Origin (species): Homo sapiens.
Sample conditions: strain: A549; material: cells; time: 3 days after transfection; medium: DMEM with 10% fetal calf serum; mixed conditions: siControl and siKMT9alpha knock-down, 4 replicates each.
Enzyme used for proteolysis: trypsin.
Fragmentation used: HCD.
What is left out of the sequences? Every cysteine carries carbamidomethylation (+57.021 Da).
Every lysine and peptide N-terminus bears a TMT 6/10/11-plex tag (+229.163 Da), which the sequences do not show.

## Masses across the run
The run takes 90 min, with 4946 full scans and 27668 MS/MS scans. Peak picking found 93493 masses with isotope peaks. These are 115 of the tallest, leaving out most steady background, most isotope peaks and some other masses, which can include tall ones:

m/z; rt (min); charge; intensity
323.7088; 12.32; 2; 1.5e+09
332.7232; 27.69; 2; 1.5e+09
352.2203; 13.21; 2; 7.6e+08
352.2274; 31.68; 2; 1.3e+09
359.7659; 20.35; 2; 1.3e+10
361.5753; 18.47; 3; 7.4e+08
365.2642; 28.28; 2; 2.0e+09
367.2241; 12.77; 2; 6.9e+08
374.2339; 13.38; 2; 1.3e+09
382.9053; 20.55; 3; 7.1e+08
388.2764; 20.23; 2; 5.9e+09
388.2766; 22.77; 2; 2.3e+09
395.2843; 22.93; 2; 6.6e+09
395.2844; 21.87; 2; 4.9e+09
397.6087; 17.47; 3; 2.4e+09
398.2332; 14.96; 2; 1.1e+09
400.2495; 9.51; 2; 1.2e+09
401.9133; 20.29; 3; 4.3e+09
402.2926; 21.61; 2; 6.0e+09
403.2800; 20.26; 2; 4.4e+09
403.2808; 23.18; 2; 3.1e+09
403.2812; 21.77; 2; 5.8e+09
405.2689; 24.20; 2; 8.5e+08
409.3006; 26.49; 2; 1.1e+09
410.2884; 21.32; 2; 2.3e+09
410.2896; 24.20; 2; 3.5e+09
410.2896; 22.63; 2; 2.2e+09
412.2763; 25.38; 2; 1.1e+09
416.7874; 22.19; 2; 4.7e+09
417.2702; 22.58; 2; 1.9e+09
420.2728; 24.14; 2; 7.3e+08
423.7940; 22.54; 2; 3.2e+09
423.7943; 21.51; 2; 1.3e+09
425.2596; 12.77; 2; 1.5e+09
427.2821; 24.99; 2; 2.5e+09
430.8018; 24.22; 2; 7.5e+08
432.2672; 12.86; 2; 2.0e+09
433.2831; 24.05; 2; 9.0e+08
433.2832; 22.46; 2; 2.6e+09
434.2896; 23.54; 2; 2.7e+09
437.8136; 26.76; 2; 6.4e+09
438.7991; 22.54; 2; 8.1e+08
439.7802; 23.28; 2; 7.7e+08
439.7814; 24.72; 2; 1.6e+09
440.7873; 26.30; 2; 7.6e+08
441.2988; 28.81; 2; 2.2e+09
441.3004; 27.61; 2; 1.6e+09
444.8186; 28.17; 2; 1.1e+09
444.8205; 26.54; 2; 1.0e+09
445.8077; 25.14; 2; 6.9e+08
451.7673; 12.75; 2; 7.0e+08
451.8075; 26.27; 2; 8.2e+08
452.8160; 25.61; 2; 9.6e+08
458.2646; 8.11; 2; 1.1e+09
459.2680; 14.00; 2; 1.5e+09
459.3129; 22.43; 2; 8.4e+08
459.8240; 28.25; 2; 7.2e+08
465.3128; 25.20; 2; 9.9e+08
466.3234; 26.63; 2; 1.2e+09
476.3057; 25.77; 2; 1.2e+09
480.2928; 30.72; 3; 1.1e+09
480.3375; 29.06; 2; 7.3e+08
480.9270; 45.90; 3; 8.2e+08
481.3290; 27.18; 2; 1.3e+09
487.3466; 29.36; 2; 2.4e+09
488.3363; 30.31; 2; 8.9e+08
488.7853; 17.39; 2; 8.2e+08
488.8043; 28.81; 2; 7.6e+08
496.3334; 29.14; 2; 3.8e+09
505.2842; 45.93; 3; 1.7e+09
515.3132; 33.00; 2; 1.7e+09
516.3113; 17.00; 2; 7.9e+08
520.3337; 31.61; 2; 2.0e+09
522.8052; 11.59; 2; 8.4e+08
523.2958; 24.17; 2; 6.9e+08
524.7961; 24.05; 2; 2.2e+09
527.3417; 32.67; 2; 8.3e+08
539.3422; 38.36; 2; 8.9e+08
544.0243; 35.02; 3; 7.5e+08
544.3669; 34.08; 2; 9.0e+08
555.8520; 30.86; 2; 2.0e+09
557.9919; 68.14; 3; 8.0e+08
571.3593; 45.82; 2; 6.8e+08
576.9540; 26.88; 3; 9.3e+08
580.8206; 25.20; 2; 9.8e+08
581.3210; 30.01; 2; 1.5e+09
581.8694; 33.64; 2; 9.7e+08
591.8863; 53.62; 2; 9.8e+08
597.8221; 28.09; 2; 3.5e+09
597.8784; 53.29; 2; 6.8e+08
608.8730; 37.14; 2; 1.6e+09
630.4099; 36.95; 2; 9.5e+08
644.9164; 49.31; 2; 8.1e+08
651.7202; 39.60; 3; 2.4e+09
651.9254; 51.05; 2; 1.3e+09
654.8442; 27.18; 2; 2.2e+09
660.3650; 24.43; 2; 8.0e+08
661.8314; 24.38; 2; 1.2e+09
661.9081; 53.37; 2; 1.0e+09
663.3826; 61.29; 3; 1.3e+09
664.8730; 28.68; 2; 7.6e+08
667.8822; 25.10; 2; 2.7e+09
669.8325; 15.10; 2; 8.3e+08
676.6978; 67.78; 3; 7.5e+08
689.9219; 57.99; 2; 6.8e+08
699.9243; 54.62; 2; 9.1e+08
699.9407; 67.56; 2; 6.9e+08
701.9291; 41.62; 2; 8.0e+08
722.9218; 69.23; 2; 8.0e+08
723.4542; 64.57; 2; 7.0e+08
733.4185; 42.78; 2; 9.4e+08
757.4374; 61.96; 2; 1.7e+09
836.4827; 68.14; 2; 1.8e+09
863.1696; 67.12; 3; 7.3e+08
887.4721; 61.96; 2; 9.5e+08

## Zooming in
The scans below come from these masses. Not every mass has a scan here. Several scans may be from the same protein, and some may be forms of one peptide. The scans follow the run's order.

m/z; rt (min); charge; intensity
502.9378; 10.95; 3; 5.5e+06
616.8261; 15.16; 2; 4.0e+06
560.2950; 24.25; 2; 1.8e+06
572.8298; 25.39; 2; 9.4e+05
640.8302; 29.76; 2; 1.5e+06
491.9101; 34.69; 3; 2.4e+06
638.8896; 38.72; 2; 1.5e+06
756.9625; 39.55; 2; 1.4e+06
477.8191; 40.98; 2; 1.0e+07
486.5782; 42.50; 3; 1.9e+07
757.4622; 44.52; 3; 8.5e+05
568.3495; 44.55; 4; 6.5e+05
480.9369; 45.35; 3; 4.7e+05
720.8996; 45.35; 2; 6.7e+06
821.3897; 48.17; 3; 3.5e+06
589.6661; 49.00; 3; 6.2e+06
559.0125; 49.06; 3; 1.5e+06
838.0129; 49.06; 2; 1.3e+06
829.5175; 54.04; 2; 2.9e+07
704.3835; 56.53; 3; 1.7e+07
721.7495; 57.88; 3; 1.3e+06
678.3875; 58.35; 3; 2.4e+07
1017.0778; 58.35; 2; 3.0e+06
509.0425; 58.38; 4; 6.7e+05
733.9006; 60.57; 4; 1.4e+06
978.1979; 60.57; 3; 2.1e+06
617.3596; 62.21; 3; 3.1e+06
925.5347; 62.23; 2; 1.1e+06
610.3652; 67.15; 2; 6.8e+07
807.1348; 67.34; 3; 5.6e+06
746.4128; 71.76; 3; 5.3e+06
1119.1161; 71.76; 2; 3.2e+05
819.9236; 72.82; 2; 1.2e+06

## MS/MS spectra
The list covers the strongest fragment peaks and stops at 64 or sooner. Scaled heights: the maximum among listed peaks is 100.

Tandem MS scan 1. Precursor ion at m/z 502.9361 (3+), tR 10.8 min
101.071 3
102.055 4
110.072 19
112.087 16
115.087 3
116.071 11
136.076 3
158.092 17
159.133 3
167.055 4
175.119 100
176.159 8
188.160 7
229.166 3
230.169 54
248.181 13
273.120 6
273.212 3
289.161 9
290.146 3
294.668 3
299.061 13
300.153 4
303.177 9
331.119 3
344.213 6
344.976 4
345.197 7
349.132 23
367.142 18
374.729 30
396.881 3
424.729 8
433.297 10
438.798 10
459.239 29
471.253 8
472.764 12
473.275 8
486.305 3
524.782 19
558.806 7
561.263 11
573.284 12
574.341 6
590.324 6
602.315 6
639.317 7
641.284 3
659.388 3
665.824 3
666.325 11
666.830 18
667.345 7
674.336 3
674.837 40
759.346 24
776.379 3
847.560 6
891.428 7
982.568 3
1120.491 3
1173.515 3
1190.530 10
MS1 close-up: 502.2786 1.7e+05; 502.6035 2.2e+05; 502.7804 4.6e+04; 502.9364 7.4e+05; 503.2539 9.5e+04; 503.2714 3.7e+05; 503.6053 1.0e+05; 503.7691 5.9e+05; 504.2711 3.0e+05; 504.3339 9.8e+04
Peptide matches:
  NDNADKTDR | 0.99
Fragment ions: [(112.087, "R-17 immonium"), (158.092, "y1-17"), (175.119, "y1"), (230.169, "cleaved tag"), (273.120, "y2-17"), (290.146, "y2"), (344.213, "b1"), (374.729, "y4^2"), (459.239, "b2"), (524.782, "y7^2"), (558.806, "b6^2"), (573.284, "b3"), (574.341, "DKT internal"), (759.346, "b5")]

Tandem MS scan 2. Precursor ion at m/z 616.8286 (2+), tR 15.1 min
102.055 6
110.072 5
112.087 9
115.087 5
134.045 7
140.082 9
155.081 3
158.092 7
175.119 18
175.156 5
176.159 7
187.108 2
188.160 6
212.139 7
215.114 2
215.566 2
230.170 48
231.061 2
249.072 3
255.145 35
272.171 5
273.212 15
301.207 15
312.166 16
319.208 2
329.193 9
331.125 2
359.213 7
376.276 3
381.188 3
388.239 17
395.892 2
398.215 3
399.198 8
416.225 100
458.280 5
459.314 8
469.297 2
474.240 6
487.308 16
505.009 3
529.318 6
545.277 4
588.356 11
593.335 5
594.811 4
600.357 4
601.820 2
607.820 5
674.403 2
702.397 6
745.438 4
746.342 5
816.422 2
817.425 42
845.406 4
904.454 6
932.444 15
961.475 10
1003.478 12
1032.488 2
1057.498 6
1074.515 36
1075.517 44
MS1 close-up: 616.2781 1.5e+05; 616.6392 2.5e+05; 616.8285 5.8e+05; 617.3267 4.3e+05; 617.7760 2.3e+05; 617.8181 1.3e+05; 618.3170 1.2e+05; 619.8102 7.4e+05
Peptide matches:
  ASVTNDSGPR | 0.99
Fragment ions: [(112.087, "R-17 immonium"), (155.081, "GP internal"), (158.092, "y1-17"), (175.119, "y1"), (187.108, "SV internal"), (230.170, "cleaved tag"), (255.145, "y2-17"), (272.171, "y2"), (273.212, "a1"), (301.207, "b1"), (312.166, "y3-17"), (329.193, "y3"), (331.125, "TND internal"), (388.239, "b2"), (398.215, "y4-18"), (399.198, "y4-17"), (416.225, "y4"), (459.314, "a3"), (469.297, "b3-18"), (487.308, "b3"), (588.356, "b4"), (607.820, "prec-18^2"), (674.403, "a5"), (702.397, "b5"), (746.342, "y7"), (817.425, "b6"), (845.406, "y8"), (904.454, "b7"), (932.444, "y9"), (961.475, "b8")]

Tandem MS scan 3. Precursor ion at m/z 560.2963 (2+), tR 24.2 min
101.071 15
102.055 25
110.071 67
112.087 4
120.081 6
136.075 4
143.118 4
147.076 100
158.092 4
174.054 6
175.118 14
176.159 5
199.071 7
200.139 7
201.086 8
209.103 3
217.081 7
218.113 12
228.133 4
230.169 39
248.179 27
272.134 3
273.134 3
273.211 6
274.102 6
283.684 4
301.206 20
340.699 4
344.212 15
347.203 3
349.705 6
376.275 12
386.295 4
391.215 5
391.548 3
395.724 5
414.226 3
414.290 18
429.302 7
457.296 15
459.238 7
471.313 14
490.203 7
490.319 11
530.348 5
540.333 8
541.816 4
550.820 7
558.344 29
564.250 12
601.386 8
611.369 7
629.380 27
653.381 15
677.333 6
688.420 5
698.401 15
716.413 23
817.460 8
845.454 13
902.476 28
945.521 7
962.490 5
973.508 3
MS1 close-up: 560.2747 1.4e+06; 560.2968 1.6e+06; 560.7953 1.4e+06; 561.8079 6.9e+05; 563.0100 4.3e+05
Peptide matches:
  AIGSASEGAQ | 0.99
Fragment ions: [(101.071, "Q immonium"), (102.055, "E immonium"), (147.076, "y1"), (199.071, "SE-18 internal"), (201.086, "y2-17"), (217.081, "SE internal"), (218.113, "y2"), (230.169, "cleaved tag"), (273.211, "a1"), (274.102, "SEG internal"), (301.206, "b1"), (386.295, "a2"), (414.290, "b2"), (471.313, "b3"), (530.348, "a4"), (540.333, "b4-18"), (558.344, "b4"), (601.386, "a5"), (611.369, "b5-18"), (629.380, "b5"), (688.420, "a6"), (698.401, "b6-18"), (716.413, "b6"), (817.460, "a7"), (845.454, "b7"), (902.476, "b8"), (945.521, "a9"), (973.508, "b9")]

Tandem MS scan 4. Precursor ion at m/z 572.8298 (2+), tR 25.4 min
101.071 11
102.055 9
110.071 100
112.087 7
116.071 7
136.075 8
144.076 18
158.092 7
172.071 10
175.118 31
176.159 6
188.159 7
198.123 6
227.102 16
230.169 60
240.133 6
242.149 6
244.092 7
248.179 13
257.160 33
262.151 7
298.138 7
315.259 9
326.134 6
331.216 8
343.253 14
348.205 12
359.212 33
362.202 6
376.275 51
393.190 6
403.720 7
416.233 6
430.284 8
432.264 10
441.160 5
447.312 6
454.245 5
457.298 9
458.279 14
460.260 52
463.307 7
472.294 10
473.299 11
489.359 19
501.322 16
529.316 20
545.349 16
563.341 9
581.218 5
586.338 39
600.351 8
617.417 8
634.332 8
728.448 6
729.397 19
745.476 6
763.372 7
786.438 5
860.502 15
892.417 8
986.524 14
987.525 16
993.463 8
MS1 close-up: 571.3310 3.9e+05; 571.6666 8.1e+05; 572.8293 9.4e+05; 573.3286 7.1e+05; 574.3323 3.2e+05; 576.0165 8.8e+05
Peptide matches:
  EIQEIQR | 0.20
  ELQEIQR | 0.20
Fragment ions, assuming the first: [(101.071, "Q immonium"), (102.055, "E immonium"), (112.087, "R-17 immonium"), (158.092, "y1-17"), (175.118, "y1"), (230.169, "cleaved tag"), (331.216, "a1"), (359.212, "b1"), (472.294, "b2"), (600.351, "b3"), (729.397, "b4"), (786.438, "y6")]

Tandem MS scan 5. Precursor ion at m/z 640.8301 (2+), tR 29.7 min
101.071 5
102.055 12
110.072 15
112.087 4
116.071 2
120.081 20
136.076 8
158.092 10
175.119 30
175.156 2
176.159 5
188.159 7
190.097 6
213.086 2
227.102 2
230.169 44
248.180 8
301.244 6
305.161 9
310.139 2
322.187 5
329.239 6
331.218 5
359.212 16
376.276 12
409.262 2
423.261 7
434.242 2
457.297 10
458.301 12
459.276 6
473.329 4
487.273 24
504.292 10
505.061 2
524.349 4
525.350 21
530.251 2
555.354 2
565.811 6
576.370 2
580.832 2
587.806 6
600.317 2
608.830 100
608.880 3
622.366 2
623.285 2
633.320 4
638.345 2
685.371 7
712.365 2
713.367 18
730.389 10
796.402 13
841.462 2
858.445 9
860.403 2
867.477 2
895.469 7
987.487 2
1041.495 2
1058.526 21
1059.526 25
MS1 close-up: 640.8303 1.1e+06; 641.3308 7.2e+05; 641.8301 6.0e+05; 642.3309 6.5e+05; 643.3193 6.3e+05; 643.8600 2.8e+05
Peptide matches:
  EQPEM[Oxidation]VFR | 0.99
Fragment ions: [(101.071, "Q immonium"), (102.055, "E immonium"), (112.087, "R-17 immonium"), (120.081, "F immonium"), (158.092, "y1-17"), (175.119, "y1"), (230.169, "cleaved tag"), (305.161, "y2-17"), (322.187, "y2"), (331.218, "a1"), (359.212, "b1"), (459.276, "a2"), (487.273, "b2"), (504.292, "y4-64"), (608.830, "prec-64^2"), (685.371, "a4"), (713.367, "b4"), (730.389, "y6-64"), (796.402, "b5-64"), (858.445, "y7-64"), (860.403, "b5"), (895.469, "b6-64")]

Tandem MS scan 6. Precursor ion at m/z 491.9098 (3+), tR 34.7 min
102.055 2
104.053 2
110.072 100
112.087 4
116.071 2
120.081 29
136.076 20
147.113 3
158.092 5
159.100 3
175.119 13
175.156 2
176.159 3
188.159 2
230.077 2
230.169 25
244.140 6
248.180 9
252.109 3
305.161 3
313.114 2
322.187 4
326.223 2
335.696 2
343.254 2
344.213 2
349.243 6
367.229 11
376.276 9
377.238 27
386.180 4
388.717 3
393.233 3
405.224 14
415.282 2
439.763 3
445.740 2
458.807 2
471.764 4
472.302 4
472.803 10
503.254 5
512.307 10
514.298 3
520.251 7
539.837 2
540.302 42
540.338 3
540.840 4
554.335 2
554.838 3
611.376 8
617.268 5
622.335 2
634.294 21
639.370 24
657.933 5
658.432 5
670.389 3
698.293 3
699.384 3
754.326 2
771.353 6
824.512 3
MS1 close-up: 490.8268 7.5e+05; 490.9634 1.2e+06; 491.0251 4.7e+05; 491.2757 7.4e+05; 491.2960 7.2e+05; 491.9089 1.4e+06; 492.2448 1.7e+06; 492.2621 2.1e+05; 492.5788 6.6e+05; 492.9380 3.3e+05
Peptide matches:
  FYVHNDM[Oxidation]FR | 0.99
Fragment ions: [(104.053, "M immonium"), (110.072, "H immonium"), (112.087, "R-17 immonium"), (120.081, "F immonium"), (136.076, "Y immonium"), (158.092, "y1-17"), (175.119, "y1"), (230.077, "ND internal"), (230.169, "cleaved tag"), (252.109, "HN internal"), (305.161, "y2-17"), (322.187, "y2"), (349.243, "a1"), (377.238, "b1"), (388.717, "b4^2"), (405.224, "y3-64"), (445.740, "b5^2"), (503.254, "b6^2"), (512.307, "a2"), (520.251, "y4-64"), (540.302, "b2"), (611.376, "a3"), (634.294, "y5-64"), (639.370, "b3"), (698.293, "y5"), (771.353, "y6-64")]

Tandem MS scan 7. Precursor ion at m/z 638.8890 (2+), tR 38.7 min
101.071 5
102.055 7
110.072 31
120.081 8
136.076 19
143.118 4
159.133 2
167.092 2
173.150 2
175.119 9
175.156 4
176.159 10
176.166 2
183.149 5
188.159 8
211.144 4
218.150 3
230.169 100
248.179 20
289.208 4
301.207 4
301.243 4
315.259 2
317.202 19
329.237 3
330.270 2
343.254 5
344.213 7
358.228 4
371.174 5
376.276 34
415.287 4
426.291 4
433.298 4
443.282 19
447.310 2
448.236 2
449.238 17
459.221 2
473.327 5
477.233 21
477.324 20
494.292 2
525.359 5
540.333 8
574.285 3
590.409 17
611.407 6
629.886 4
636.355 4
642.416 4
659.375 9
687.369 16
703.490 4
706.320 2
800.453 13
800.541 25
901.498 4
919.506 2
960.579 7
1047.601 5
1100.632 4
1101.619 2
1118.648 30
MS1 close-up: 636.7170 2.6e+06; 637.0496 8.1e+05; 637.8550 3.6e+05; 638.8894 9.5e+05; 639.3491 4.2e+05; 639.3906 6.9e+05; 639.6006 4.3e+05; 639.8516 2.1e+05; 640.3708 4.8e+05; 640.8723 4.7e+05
Peptide matches:
  SCPLLTK | 0.99
Fragment ions: [(230.169, "cleaved tag"), (289.208, "a1"), (317.202, "b1"), (371.174, "CPL internal"), (376.276, "y1"), (449.238, "a2"), (459.221, "b2-18"), (477.233, "b2"), (477.324, "y2"), (574.285, "b3"), (590.409, "y3"), (629.886, "prec-18^2"), (659.375, "a4"), (687.369, "b4"), (703.490, "y4"), (800.453, "b5"), (800.541, "y5"), (901.498, "b6"), (960.579, "y6")]

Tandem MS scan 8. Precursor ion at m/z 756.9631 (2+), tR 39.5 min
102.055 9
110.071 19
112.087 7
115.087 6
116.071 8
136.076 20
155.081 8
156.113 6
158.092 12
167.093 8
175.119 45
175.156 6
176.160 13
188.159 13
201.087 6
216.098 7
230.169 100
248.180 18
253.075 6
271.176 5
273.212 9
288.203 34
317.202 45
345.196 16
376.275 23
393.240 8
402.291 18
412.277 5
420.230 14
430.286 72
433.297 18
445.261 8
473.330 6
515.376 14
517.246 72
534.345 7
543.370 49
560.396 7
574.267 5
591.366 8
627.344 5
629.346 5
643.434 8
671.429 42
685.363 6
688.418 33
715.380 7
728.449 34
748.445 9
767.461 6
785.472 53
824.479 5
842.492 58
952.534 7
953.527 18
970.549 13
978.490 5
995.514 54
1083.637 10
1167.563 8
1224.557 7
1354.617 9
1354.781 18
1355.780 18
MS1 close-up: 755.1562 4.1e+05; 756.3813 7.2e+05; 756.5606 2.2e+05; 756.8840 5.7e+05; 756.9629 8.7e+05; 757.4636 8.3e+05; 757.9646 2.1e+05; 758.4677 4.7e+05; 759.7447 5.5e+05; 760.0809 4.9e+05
Peptide matches:
  SLIQGPPGTGK | 0.99
Fragment ions: [(155.081, "GP internal"), (216.098, "GTG internal"), (230.169, "cleaved tag"), (317.202, "b1"), (376.275, "y1"), (393.240, "y6^2"), (402.291, "a2"), (412.277, "b2-18"), (430.286, "b2"), (433.297, "y2"), (515.376, "a3"), (534.345, "y3"), (543.370, "b3"), (591.366, "y4"), (643.434, "a4"), (671.429, "b4"), (688.418, "y5"), (728.449, "b5"), (748.445, "prec-17^2"), (767.461, "y6-18"), (785.472, "y6"), (824.479, "y7-18"), (842.492, "y7"), (952.534, "y8-18"), (953.527, "y8-17"), (970.549, "y8"), (1083.637, "y9")]

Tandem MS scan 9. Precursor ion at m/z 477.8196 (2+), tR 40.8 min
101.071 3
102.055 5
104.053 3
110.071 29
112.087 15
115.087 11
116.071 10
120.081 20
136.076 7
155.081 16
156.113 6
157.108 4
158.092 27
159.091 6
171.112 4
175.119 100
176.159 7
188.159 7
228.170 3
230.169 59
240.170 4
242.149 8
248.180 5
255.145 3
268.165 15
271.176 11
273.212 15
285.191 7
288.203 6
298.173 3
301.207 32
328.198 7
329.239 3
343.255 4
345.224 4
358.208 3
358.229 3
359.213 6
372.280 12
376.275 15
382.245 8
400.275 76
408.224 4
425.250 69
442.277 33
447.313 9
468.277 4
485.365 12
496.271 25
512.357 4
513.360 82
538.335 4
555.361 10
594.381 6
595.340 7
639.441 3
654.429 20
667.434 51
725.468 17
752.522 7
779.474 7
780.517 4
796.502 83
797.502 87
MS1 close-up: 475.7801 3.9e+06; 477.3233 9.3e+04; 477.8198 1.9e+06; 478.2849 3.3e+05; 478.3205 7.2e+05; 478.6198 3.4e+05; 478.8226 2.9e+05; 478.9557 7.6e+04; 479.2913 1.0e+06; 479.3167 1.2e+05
Peptide matches:
  AVIPGLR | 0.99
Fragment ions: [(112.087, "R-17 immonium"), (155.081, "PG internal"), (157.108, "y1-18"), (158.092, "y1-17"), (171.112, "GL internal"), (175.119, "y1"), (230.169, "cleaved tag"), (268.165, "IPG internal"), (271.176, "y2-17"), (273.212, "a1"), (288.203, "y2"), (301.207, "b1"), (328.198, "y3-17"), (345.224, "y3"), (372.280, "a2"), (400.275, "b2"), (425.250, "y4-17"), (442.277, "y4"), (485.365, "a3"), (513.360, "b3"), (538.335, "y5-17"), (555.361, "y5"), (639.441, "a5"), (654.429, "y6"), (667.434, "b5"), (752.522, "a6"), (780.517, "b6")]

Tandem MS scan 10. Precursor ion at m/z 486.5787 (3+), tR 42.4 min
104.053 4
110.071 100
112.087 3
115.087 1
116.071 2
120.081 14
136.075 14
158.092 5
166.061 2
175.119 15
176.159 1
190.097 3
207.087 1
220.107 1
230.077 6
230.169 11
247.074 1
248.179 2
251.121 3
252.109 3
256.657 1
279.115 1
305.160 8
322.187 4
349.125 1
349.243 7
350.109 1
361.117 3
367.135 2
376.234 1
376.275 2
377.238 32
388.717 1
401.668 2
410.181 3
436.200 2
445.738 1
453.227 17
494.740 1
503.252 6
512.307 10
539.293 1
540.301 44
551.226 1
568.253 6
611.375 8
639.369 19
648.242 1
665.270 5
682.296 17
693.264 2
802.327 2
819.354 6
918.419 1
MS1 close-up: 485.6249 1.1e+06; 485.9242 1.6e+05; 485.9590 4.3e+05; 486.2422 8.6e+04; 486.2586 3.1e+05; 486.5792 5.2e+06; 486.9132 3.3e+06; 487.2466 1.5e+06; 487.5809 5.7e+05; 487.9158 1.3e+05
Compared with scan 6, the neutral mass is about 15.99 Da lighter. Recurring here: that scan's b1, b2, b3, b4^2, b5^2, b6^2, y1 and y2. Shifted by that mass: scan 6's y5 to 682.296.
Peptide matches:
  FYVHNDMFR | 0.99
Fragment ions: [(104.053, "M immonium"), (110.071, "H immonium"), (112.087, "R-17 immonium"), (120.081, "F immonium"), (136.075, "Y immonium"), (158.092, "y1-17"), (175.119, "y1"), (230.077, "ND internal"), (230.169, "cleaved tag"), (247.074, "DM internal"), (251.121, "MF-28 internal"), (252.109, "HN internal"), (279.115, "MF internal"), (305.160, "y2-17"), (322.187, "y2"), (349.243, "a1"), (361.117, "NDM internal"), (367.135, "HND internal"), (377.238, "b1"), (388.717, "b4^2"), (401.668, "y6-17^2"), (410.181, "y6^2"), (436.200, "y3-17"), (445.738, "b5^2"), (453.227, "y3"), (494.740, "b6-17^2"), (503.252, "b6^2"), (512.307, "a2"), (540.301, "b2"), (551.226, "y4-17"), (568.253, "y4"), (611.375, "a3"), (639.369, "b3"), (665.270, "y5-17"), (682.296, "y5"), (802.327, "y6-17"), (819.354, "y6"), (918.419, "y7")]

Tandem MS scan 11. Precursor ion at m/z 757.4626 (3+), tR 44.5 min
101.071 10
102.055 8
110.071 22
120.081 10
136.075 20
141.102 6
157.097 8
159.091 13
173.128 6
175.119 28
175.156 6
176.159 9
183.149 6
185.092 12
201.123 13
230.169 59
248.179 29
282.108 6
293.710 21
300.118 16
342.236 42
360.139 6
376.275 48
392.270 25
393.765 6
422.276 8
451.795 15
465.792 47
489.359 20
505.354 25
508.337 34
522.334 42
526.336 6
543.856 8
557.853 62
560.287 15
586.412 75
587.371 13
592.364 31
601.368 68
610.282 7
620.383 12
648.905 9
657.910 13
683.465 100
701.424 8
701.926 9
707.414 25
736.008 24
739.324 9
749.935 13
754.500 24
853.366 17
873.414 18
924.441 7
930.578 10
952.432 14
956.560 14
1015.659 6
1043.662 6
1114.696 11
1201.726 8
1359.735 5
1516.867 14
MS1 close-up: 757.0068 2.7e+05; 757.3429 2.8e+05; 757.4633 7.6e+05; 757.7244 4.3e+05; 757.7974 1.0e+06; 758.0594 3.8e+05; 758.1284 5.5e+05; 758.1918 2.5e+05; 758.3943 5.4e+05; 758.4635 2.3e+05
Peptide matches:
  KQAGSLASLSDAPPLK | 0.99
Fragment ions: [(101.071, "Q immonium"), (173.128, "SL-28 internal"), (201.123, "SL internal"), (230.169, "cleaved tag"), (293.710, "y3^2"), (342.236, "y4^2"), (376.275, "y1"), (393.765, "b3^2"), (422.276, "b4^2"), (465.792, "b5^2"), (489.359, "y2"), (522.334, "b6^2"), (557.853, "b7^2"), (586.412, "y3"), (592.364, "b8-18^2"), (601.368, "b8^2"), (648.905, "b9-18^2"), (657.910, "b9^2"), (683.465, "y4"), (701.424, "b10^2"), (701.926, "b10^2 M+1"), (749.935, "b11-18^2"), (754.500, "y5"), (930.578, "b5"), (956.560, "y7"), (1015.659, "a6"), (1043.662, "b6"), (1114.696, "b7"), (1201.726, "b8"), (1516.867, "b11")]

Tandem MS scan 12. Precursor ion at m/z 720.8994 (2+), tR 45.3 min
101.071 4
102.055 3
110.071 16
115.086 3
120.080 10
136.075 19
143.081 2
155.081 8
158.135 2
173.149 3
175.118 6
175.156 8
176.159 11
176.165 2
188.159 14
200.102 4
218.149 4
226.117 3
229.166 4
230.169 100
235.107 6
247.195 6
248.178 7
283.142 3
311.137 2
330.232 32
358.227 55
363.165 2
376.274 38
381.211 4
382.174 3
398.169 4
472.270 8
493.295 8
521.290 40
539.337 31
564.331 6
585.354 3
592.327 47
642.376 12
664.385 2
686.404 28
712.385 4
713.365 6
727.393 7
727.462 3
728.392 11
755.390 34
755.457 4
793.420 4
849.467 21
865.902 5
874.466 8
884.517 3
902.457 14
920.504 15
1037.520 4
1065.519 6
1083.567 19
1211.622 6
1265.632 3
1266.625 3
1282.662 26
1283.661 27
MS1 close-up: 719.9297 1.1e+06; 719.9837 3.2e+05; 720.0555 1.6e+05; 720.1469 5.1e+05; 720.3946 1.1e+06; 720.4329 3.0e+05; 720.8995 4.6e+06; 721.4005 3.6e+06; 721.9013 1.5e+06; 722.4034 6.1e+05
Peptide matches:
  QYAYFYK | 0.99
Fragment ions: [(101.071, "Q immonium"), (120.080, "F immonium"), (136.075, "Y immonium"), (230.169, "cleaved tag"), (235.107, "YA internal"), (283.142, "YF-28 internal"), (311.137, "YF internal"), (330.232, "a1"), (358.227, "b1"), (376.274, "y1"), (382.174, "AYF internal"), (398.169, "YAY internal"), (493.295, "a2"), (521.290, "b2"), (539.337, "y2"), (564.331, "a3"), (592.327, "b3"), (686.404, "y3"), (712.385, "prec-17^2"), (727.393, "a4"), (755.390, "b4"), (849.467, "y4"), (874.466, "a5"), (902.457, "b5"), (920.504, "y5"), (1037.520, "a6"), (1065.519, "b6"), (1083.567, "y6")]

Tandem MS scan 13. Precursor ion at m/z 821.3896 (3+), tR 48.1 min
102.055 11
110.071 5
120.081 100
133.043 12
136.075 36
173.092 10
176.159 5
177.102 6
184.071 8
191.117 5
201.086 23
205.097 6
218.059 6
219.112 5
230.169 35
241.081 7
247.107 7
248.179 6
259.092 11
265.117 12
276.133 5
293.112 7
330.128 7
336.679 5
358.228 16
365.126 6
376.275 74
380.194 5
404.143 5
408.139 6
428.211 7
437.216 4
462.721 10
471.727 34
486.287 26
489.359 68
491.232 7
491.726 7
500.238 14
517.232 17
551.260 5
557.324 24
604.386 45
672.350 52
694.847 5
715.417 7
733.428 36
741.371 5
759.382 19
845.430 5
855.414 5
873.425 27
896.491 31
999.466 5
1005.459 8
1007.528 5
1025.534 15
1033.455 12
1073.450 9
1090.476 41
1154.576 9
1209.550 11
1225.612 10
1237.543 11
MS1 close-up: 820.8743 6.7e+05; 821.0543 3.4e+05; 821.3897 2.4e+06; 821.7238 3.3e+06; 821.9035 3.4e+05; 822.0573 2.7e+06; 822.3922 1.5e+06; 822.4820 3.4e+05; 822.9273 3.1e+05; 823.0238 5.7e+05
Peptide matches:
  QQADSNCGFAEEYEDLK | 0.99
Fragment ions: [(102.055, "E immonium"), (120.081, "F immonium"), (133.043, "C(cam) immonium"), (136.075, "Y immonium"), (173.092, "AE-28 internal"), (177.102, "GF-28 internal"), (191.117, "FA-28 internal"), (201.086, "AE internal"), (205.097, "GF internal"), (218.059, "CG internal"), (219.112, "FA internal"), (230.169, "cleaved tag"), (241.081, "EE-18 internal"), (259.092, "EE internal"), (265.117, "EY-28 internal"), (276.133, "GFA internal"), (293.112, "EY internal"), (330.128, "AEE internal"), (358.228, "b1"), (365.126, "CGF internal"), (376.275, "y1"), (408.139, "YED internal"), (486.287, "b2"), (489.359, "y2"), (557.324, "b3"), (604.386, "y3"), (672.350, "b4"), (715.417, "y4-18"), (733.428, "y4"), (741.371, "b5-18"), (759.382, "b5"), (845.430, "a6"), (855.414, "b6-18"), (873.425, "b6"), (896.491, "y5"), (1005.459, "a7"), (1007.528, "y6-18"), (1025.534, "y6"), (1033.455, "b7"), (1073.450, "b8-17"), (1090.476, "b8"), (1154.576, "y7"), (1209.550, "a9"), (1225.612, "y8"), (1237.543, "b9")]

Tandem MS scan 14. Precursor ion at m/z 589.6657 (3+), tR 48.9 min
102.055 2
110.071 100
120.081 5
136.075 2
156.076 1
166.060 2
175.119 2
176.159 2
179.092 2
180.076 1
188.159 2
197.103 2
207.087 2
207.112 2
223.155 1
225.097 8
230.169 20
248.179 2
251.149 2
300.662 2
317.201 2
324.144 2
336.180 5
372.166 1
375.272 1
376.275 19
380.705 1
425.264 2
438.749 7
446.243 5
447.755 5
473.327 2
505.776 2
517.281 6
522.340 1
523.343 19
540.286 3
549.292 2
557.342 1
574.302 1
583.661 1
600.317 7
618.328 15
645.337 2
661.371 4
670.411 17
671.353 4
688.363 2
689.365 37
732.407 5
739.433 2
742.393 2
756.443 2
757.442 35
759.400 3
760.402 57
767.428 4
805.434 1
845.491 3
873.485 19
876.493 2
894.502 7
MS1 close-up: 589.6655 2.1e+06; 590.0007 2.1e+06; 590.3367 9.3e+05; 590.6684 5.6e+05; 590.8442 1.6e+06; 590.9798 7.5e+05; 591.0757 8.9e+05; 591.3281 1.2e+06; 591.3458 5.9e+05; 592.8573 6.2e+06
Peptide matches:
  SEATAAIHSFFK | 0.99
Fragment ions: [(102.055, "E immonium"), (110.071, "H immonium"), (120.081, "F immonium"), (197.103, "HS-28 internal"), (207.087, "HS-18 internal"), (223.155, "IH-28 internal"), (225.097, "HS internal"), (230.169, "cleaved tag"), (251.149, "IH internal"), (317.201, "b1"), (372.166, "HSF internal"), (376.275, "y1"), (438.749, "y5-18^2"), (446.243, "b2"), (447.755, "y5^2"), (505.776, "b8^2"), (517.281, "b3"), (523.343, "y2"), (540.286, "b9-18^2"), (549.292, "b9^2"), (583.661, "prec-18^3"), (600.317, "b4-18"), (618.328, "b4"), (661.371, "y10^2"), (670.411, "y3"), (671.353, "b5-18"), (689.365, "b5"), (732.407, "a6"), (739.433, "y4-18"), (742.393, "b6-18"), (757.442, "y4"), (760.402, "b6"), (845.491, "a7"), (873.485, "b7"), (876.493, "y5-18"), (894.502, "y5")]

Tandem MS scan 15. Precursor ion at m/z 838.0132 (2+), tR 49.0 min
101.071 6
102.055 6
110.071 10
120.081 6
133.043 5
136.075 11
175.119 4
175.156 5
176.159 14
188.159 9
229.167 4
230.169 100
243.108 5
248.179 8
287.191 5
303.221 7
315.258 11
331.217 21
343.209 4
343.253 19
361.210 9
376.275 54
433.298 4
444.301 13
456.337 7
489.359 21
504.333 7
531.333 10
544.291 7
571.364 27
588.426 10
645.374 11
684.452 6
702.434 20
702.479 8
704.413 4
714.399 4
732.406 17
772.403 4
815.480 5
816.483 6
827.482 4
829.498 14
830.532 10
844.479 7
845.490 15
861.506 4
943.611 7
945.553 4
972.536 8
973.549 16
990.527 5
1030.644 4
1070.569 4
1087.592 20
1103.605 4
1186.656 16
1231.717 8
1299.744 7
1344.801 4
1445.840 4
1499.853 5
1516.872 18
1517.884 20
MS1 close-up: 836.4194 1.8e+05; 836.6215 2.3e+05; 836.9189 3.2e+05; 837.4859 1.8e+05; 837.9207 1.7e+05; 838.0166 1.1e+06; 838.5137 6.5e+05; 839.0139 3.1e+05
Peptide matches:
  TLSNSLQNVIK | 0.99
Fragment ions: [(101.071, "Q immonium"), (230.169, "cleaved tag"), (243.108, "QN internal"), (303.221, "a1"), (331.217, "b1"), (376.275, "y1"), (444.301, "b2"), (489.359, "y2"), (531.333, "b3"), (588.426, "y3"), (645.374, "b4"), (704.413, "a5"), (714.399, "b5-18"), (732.406, "b5"), (827.482, "b6-18"), (829.498, "prec-17^2"), (830.532, "y5"), (845.490, "b6"), (943.611, "y6"), (945.553, "a7"), (973.549, "b7"), (1030.644, "y7"), (1070.569, "b8-17"), (1087.592, "b8"), (1186.656, "b9"), (1231.717, "y9"), (1299.744, "b10"), (1344.801, "y10")]
Probably co-isolated: LIDLCQPTQK (2+), giving b2 456.337, y2 504.333, b3 571.364, b4 684.452, y4 702.434, b5 844.479, b6 972.536, y6 990.527, y7 1103.605

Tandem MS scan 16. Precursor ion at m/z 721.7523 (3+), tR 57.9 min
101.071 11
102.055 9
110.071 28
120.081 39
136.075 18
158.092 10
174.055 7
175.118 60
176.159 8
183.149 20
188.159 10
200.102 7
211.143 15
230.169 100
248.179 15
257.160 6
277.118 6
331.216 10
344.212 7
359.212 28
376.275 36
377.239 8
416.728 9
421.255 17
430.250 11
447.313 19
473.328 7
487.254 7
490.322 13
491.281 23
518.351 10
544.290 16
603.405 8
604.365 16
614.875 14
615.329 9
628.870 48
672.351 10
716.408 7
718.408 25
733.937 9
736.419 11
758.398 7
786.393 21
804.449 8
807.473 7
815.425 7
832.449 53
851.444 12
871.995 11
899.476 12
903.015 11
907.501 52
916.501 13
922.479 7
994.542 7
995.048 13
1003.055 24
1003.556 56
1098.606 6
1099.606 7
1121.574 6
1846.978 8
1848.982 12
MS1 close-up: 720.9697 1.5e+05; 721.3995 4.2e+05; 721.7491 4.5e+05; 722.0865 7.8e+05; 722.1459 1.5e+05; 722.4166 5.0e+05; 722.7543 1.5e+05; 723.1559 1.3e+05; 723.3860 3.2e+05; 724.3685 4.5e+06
Peptide matches:
  EANAGNLKPLFEFVR | 0.99
Fragment ions: [(102.055, "E immonium"), (120.081, "F immonium"), (158.092, "y1-17"), (175.118, "y1"), (230.169, "cleaved tag"), (257.160, "y2-17"), (331.216, "a1"), (359.212, "b1"), (421.255, "y3"), (430.250, "b2"), (487.254, "PLFE internal"), (544.290, "b3"), (615.329, "b4"), (628.870, "b8^2"), (672.351, "b5"), (733.937, "b10^2"), (758.398, "a6"), (786.393, "b6"), (807.473, "b11^2"), (871.995, "b12^2"), (899.476, "b7"), (903.015, "y14^2"), (907.501, "y7")]

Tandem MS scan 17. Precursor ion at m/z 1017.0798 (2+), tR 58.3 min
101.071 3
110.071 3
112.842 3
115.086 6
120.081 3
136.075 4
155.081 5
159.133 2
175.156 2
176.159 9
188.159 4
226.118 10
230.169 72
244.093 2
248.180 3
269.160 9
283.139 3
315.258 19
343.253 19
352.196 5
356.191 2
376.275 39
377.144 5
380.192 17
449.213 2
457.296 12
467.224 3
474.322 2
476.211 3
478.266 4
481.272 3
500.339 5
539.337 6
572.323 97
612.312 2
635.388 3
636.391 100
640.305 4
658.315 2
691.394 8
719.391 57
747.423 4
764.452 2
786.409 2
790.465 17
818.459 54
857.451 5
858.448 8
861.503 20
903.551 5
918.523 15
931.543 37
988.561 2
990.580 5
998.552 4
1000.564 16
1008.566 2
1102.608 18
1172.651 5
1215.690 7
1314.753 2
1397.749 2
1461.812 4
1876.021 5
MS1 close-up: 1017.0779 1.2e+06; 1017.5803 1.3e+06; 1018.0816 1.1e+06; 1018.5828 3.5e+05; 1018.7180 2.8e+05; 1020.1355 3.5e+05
Peptide matches:
  INDFVLSPGPQPYK | 0.99
Fragment ions: [(101.071, "Q immonium"), (120.081, "F immonium"), (136.075, "Y immonium"), (155.081, "PG internal"), (226.118, "PQ internal"), (230.169, "cleaved tag"), (283.139, "GPQ internal"), (315.258, "a1"), (343.253, "b1"), (376.275, "y1"), (377.144, "NDF internal"), (380.192, "PGPQ internal"), (457.296, "b2"), (476.211, "NDFV internal"), (539.337, "y2"), (572.323, "b3"), (636.391, "y3"), (640.305, "PGPQPY internal"), (691.394, "a4"), (719.391, "b4"), (747.423, "y4-17"), (764.452, "y4"), (790.465, "a5"), (818.459, "b5"), (861.503, "y5"), (903.551, "a6"), (918.523, "y6"), (931.543, "b6"), (998.552, "y7-17"), (1000.564, "b7-18"), (1008.566, "prec-17^2"), (1102.608, "y8"), (1172.651, "b9"), (1215.690, "y9"), (1314.753, "y10"), (1397.749, "b11")]

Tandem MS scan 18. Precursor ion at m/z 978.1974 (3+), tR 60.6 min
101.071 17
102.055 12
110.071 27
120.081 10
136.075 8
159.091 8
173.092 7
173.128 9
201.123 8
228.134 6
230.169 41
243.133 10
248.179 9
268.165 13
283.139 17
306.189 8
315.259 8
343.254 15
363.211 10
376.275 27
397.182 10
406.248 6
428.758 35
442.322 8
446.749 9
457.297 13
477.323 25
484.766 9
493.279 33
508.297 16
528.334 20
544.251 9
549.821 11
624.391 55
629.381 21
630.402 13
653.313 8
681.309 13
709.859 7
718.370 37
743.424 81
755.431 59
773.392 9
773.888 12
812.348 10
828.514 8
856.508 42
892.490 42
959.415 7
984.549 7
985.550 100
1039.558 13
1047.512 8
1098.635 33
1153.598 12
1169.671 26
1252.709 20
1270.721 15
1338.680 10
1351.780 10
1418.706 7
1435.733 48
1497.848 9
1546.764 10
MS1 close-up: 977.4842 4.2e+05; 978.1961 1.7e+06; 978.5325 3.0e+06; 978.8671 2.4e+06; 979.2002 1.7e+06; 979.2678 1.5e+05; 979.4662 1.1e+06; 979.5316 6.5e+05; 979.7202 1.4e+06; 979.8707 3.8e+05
Peptide matches:
  LNATNIELATVQPGQNFHMFTK | 0.99
Fragment ions: [(101.071, "Q immonium"), (102.055, "E immonium"), (110.071, "H immonium"), (120.081, "F immonium"), (173.092, "AT internal"), (173.128, "TV-28 internal"), (201.123, "TV internal"), (228.134, "NI internal"), (230.169, "cleaved tag"), (243.133, "IE internal"), (283.139, "QPG internal"), (315.259, "a1"), (343.254, "b1"), (376.275, "y1"), (397.182, "PGQN internal"), (446.749, "y5^2"), (457.297, "b2"), (477.323, "y2"), (528.334, "b3"), (544.251, "PGQNF internal"), (624.391, "y3"), (629.381, "b4"), (681.309, "PGQNFH internal"), (709.859, "y10-17^2"), (718.370, "y10^2"), (743.424, "b5"), (755.431, "y4"), (773.392, "y11-18^2"), (773.888, "y11-17^2"), (828.514, "a6"), (856.508, "b6"), (892.490, "y5"), (985.550, "b7"), (1039.558, "y6"), (1098.635, "b8"), (1153.598, "y7"), (1169.671, "b9"), (1252.709, "b10-18"), (1270.721, "b10"), (1338.680, "y9"), (1351.780, "b11-18"), (1418.706, "y10-17"), (1435.733, "y10"), (1497.848, "b12"), (1546.764, "y11-17")]

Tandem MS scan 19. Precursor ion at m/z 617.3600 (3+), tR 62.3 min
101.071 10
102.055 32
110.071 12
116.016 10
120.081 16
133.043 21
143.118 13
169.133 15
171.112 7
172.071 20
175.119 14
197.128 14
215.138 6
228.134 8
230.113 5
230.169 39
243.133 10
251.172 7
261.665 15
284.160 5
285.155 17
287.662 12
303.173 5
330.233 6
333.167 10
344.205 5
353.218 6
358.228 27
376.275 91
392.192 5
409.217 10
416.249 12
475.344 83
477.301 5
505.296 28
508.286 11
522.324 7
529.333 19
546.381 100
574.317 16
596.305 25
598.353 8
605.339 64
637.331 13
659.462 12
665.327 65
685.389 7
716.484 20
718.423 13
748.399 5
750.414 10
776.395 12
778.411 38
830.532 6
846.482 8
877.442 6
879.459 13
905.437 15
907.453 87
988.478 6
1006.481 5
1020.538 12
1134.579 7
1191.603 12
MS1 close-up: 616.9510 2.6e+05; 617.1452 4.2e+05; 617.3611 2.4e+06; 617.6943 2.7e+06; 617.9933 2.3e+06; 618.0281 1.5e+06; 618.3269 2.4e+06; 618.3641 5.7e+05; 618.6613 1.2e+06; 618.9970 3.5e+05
Peptide matches:
  QFCLELNGLAVK | 0.99
Fragment ions: [(101.071, "Q immonium"), (102.055, "E immonium"), (120.081, "F immonium"), (133.043, "C(cam) immonium"), (143.118, "GL-28 internal"), (171.112, "GL internal"), (172.071, "NG internal"), (215.138, "LE-28 internal"), (228.134, "LN internal"), (230.169, "cleaved tag"), (243.133, "LE internal"), (285.155, "LNG internal"), (330.233, "y4^2"), (358.228, "b1"), (376.275, "y1"), (475.344, "y2"), (477.301, "a2"), (505.296, "b2"), (546.381, "y3"), (637.331, "a3"), (659.462, "y4"), (665.327, "b3"), (716.484, "y5"), (750.414, "a4"), (778.411, "b4"), (830.532, "y6"), (879.459, "a5"), (907.453, "b5"), (1020.538, "b6"), (1134.579, "b7"), (1191.603, "b8")]

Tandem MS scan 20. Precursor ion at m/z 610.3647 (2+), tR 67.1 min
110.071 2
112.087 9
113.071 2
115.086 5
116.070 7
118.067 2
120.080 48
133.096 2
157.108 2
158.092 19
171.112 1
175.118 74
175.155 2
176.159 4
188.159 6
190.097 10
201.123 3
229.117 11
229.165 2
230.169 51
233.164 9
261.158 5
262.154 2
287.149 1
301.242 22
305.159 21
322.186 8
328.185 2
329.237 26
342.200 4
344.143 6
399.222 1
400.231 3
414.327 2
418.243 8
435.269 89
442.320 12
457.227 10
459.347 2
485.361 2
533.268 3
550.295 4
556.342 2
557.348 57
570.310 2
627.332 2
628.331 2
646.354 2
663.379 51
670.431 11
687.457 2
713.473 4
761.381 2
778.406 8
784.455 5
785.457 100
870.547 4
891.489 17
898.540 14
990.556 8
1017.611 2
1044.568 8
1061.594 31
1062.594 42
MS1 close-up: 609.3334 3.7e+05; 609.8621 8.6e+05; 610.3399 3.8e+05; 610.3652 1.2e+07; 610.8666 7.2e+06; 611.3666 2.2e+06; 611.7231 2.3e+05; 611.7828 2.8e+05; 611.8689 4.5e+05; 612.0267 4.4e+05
Peptide matches:
  VLDLDLFR | 0.99
Fragment ions: [(112.087, "R-17 immonium"), (120.080, "F immonium"), (157.108, "y1-18"), (158.092, "y1-17"), (175.118, "y1"), (201.123, "LD-28 internal"), (229.117, "LD internal"), (230.169, "cleaved tag"), (233.164, "LF-28 internal"), (261.158, "LF internal"), (301.242, "a1"), (305.159, "y2-17"), (322.186, "y2"), (329.237, "b1"), (342.200, "LDL internal"), (344.143, "DLD internal"), (414.327, "a2"), (418.243, "y3-17"), (435.269, "y3"), (442.320, "b2"), (457.227, "LDLD internal"), (533.268, "y4-17"), (550.295, "y4"), (557.348, "b3"), (646.354, "y5-17"), (663.379, "y5"), (670.431, "b4"), (761.381, "y6-17"), (778.406, "y6"), (785.457, "b5"), (870.547, "a6"), (891.489, "y7"), (898.540, "b6")]

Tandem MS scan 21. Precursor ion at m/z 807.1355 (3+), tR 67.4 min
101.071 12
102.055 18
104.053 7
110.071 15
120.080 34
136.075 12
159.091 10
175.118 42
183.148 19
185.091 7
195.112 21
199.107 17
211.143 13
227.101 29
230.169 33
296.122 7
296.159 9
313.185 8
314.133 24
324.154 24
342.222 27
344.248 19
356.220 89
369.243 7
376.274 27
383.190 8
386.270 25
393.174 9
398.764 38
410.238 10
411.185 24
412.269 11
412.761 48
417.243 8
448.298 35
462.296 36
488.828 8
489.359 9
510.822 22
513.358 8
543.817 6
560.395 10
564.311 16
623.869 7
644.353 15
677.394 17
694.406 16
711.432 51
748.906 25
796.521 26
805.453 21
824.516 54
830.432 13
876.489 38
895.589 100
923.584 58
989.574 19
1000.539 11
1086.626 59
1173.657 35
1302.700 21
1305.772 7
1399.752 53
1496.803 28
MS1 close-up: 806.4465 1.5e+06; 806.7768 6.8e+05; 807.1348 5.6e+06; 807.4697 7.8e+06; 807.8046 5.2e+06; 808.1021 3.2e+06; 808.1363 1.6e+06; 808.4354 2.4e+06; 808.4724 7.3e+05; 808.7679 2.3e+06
Peptide matches:
  RPVELVPPESPLAQLFLER | 0.99
Fragment ions: [(101.071, "Q immonium"), (102.055, "E immonium"), (120.080, "F immonium"), (175.118, "y1"), (183.148, "PL-28 internal"), (185.091, "SP internal"), (195.112, "PP internal"), (199.107, "PE-28 internal"), (211.143, "PL internal"), (227.101, "PE internal"), (230.169, "cleaved tag"), (296.122, "PES-18 internal"), (313.185, "LAQ internal"), (314.133, "PES internal"), (324.154, "PPE internal"), (356.220, "b4^2"), (386.270, "b1"), (410.238, "PLAQ internal"), (411.185, "PPES internal"), (412.761, "b5^2"), (417.243, "y3"), (462.296, "b6^2"), (510.822, "b7^2"), (543.817, "y9^2"), (564.311, "y4"), (623.869, "b9^2"), (677.394, "y5"), (694.406, "b4-17"), (711.432, "b4"), (748.906, "y13^2"), (796.521, "a5"), (805.453, "y6"), (824.516, "b5"), (876.489, "y7"), (895.589, "a6"), (923.584, "b6"), (989.574, "y8"), (1086.626, "y9"), (1173.657, "y10"), (1302.700, "y11"), (1399.752, "y12"), (1496.803, "y13")]

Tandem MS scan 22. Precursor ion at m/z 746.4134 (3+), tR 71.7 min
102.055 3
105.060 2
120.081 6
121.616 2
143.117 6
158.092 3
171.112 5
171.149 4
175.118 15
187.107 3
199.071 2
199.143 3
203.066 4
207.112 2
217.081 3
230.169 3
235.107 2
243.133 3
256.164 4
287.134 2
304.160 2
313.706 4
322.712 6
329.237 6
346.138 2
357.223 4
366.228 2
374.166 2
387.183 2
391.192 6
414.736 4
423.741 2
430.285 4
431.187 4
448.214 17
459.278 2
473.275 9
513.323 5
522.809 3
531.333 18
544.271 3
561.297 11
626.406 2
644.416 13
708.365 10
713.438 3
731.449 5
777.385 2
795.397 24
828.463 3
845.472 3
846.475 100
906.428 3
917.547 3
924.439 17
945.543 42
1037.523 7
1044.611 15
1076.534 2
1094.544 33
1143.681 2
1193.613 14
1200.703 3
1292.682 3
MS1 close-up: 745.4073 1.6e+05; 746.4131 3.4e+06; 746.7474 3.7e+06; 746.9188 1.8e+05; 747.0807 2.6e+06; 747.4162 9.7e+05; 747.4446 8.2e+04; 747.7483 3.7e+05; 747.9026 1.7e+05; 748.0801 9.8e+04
Peptide matches:
  VTTLSDVVVGLESFIGSER | 0.99
Fragment ions: [(102.055, "E immonium"), (120.081, "F immonium"), (143.117, "GL-28 internal"), (158.092, "y1-17"), (171.112, "GL internal"), (171.149, "VV-28 internal"), (175.118, "y1"), (199.071, "ES-18 internal"), (199.143, "VV internal"), (203.066, "SD internal"), (207.112, "SF-28 internal"), (217.081, "ES internal"), (230.169, "cleaved tag"), (235.107, "SF internal"), (243.133, "LE internal"), (256.164, "VVG internal"), (287.134, "y2-17"), (304.160, "y2"), (329.237, "b1"), (374.166, "y3-17"), (387.183, "GLES internal"), (391.192, "y3"), (430.285, "b2"), (431.187, "y4-17"), (448.214, "y4"), (513.323, "b3-18"), (531.333, "b3"), (544.271, "y5-17"), (561.297, "y5"), (626.406, "b4-18"), (644.416, "b4"), (708.365, "y6"), (713.438, "b5-18"), (731.449, "b5"), (777.385, "y7-18"), (795.397, "y7"), (828.463, "b6-18"), (846.475, "b6"), (906.428, "y8-18"), (917.547, "a7"), (924.439, "y8"), (945.543, "b7"), (1037.523, "y9"), (1044.611, "b8"), (1076.534, "y10-18"), (1094.544, "y10"), (1143.681, "b9"), (1193.613, "y11"), (1200.703, "b10"), (1292.682, "y12")]

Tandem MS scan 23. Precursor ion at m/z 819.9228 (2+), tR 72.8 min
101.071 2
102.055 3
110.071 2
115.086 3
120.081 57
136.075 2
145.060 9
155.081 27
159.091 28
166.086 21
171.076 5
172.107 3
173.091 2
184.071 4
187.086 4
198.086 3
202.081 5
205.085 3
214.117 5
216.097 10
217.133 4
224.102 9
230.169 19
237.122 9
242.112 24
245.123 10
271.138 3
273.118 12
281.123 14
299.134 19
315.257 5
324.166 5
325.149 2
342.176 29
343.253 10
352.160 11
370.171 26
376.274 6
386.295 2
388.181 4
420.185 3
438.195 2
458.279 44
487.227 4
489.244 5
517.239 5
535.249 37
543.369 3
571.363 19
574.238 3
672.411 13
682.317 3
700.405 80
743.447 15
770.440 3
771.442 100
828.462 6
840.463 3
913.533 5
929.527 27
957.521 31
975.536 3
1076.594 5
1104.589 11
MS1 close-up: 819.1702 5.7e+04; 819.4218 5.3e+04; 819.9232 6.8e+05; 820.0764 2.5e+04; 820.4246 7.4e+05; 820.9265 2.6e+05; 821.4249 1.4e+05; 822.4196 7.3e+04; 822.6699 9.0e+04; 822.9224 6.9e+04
Peptide matches:
  LDLEAWFPGSGAF | 0.99
Fragment ions: [(102.055, "E immonium"), (120.081, "F immonium"), (145.060, "GS internal"), (155.081, "PG internal"), (159.091, "W immonium"), (166.086, "y1"), (184.071, "GSG-18 internal"), (198.086, "SGA-18 internal"), (202.081, "GSG internal"), (216.097, "SGA internal"), (224.102, "PGS-18 internal"), (230.169, "cleaved tag"), (237.122, "y2"), (242.112, "PGS internal"), (273.118, "GSGA internal"), (299.134, "PGSG internal"), (315.257, "a1"), (343.253, "b1"), (370.171, "PGSGA internal"), (420.185, "y5-18"), (438.195, "y5"), (458.279, "b2"), (517.239, "y6-18"), (535.249, "y6"), (543.369, "a3"), (571.363, "b3"), (672.411, "a4"), (682.317, "y7"), (700.405, "b4"), (743.447, "a5"), (771.442, "b5"), (929.527, "a6"), (957.521, "b6"), (1076.594, "a7"), (1104.589, "b7")]

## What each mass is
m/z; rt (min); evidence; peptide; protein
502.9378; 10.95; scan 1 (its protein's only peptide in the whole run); NDNADKTDR; RALGAPA1 (rests on one peptide)
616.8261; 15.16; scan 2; ASVTNDSGPR; ELP4
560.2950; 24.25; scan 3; AIGSASEGAQ; PSMA5
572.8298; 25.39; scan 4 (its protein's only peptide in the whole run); EIQEIQR (only a guess); DYNC2I1 (or a close relative), if the peptide is right (rests on one peptide)
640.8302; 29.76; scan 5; EQPEM[Oxidation]VFR; SEC24D
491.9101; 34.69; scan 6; FYVHNDM[Oxidation]FR; G3BP2
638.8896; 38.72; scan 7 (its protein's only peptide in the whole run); SCPLLTK; ATAD5 (or a close relative) (rests on one peptide)
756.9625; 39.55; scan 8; SLIQGPPGTGK; UPF1
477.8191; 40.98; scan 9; AVIPGLR; PTPRJ
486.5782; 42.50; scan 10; FYVHNDMFR; G3BP2
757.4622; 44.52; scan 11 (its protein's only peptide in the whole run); KQAGSLASLSDAPPLK; CEP43 (rests on one peptide)
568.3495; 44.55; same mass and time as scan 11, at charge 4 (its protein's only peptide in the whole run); KQAGSLASLSDAPPLK; CEP43 (rests on one peptide)
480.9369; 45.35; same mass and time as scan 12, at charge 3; QYAYFYK; SETD3
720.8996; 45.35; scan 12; QYAYFYK; SETD3
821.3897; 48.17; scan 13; QQADSNCGFAEEYEDLK; PTPRJ
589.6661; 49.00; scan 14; SEATAAIHSFFK; NARS2
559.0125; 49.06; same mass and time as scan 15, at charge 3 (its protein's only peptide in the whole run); TLSNSLQNVIK; EXOC6B (rests on one peptide)
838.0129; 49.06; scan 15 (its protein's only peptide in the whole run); TLSNSLQNVIK; EXOC6B (rests on one peptide)
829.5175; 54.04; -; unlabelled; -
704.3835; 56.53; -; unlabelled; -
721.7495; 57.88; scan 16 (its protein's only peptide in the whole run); EANAGNLKPLFEFVR; ELP6 (rests on one peptide)
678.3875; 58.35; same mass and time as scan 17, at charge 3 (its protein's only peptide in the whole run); INDFVLSPGPQPYK; EIF2A (rests on one peptide)
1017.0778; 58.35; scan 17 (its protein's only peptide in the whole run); INDFVLSPGPQPYK; EIF2A (rests on one peptide)
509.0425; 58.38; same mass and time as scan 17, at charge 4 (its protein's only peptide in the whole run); INDFVLSPGPQPYK; EIF2A (rests on one peptide)
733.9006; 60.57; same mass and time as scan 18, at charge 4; LNATNIELATVQPGQNFHMFTK; PSMA5
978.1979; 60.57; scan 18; LNATNIELATVQPGQNFHMFTK; PSMA5
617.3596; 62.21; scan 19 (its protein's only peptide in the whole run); QFCLELNGLAVK; MOB4 (rests on one peptide)
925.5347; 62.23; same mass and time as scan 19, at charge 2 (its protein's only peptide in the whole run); QFCLELNGLAVK; MOB4 (rests on one peptide)
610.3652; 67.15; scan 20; VLDLDLFR; SARS1
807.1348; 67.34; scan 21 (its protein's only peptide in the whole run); RPVELVPPESPLAQLFLER; ASB9 (rests on one peptide)
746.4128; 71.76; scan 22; VTTLSDVVVGLESFIGSER; ELP4
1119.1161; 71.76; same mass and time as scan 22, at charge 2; VTTLSDVVVGLESFIGSER; ELP4
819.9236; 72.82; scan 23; LDLEAWFPGSGAF; SARS1

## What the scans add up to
- Scans 2 and 22: 2 peptides of Elongator complex protein 4 (ELP4, Q96EB1). These scans cover residues 36-45 and 317-335 of its 424 residues.
- Scans 3 and 18: 2 peptides of Proteasome subunit alpha type-5 (PSMA5, P28066). These scans cover residues 169-178 and 210-231 of its 241 residues.
- Scans 9 and 13: 2 peptides of Receptor-type tyrosine-protein phosphatase eta (PTPRJ, Q12913). These scans cover residues 419-425 and 1033-1049 of its 1337 residues.
- Scans 20 and 23: 2 peptides of Serine--tRNA ligase, cytoplasmic (SARS1, P49591). These scans cover residues 2-9 and 377-389 of its 514 residues.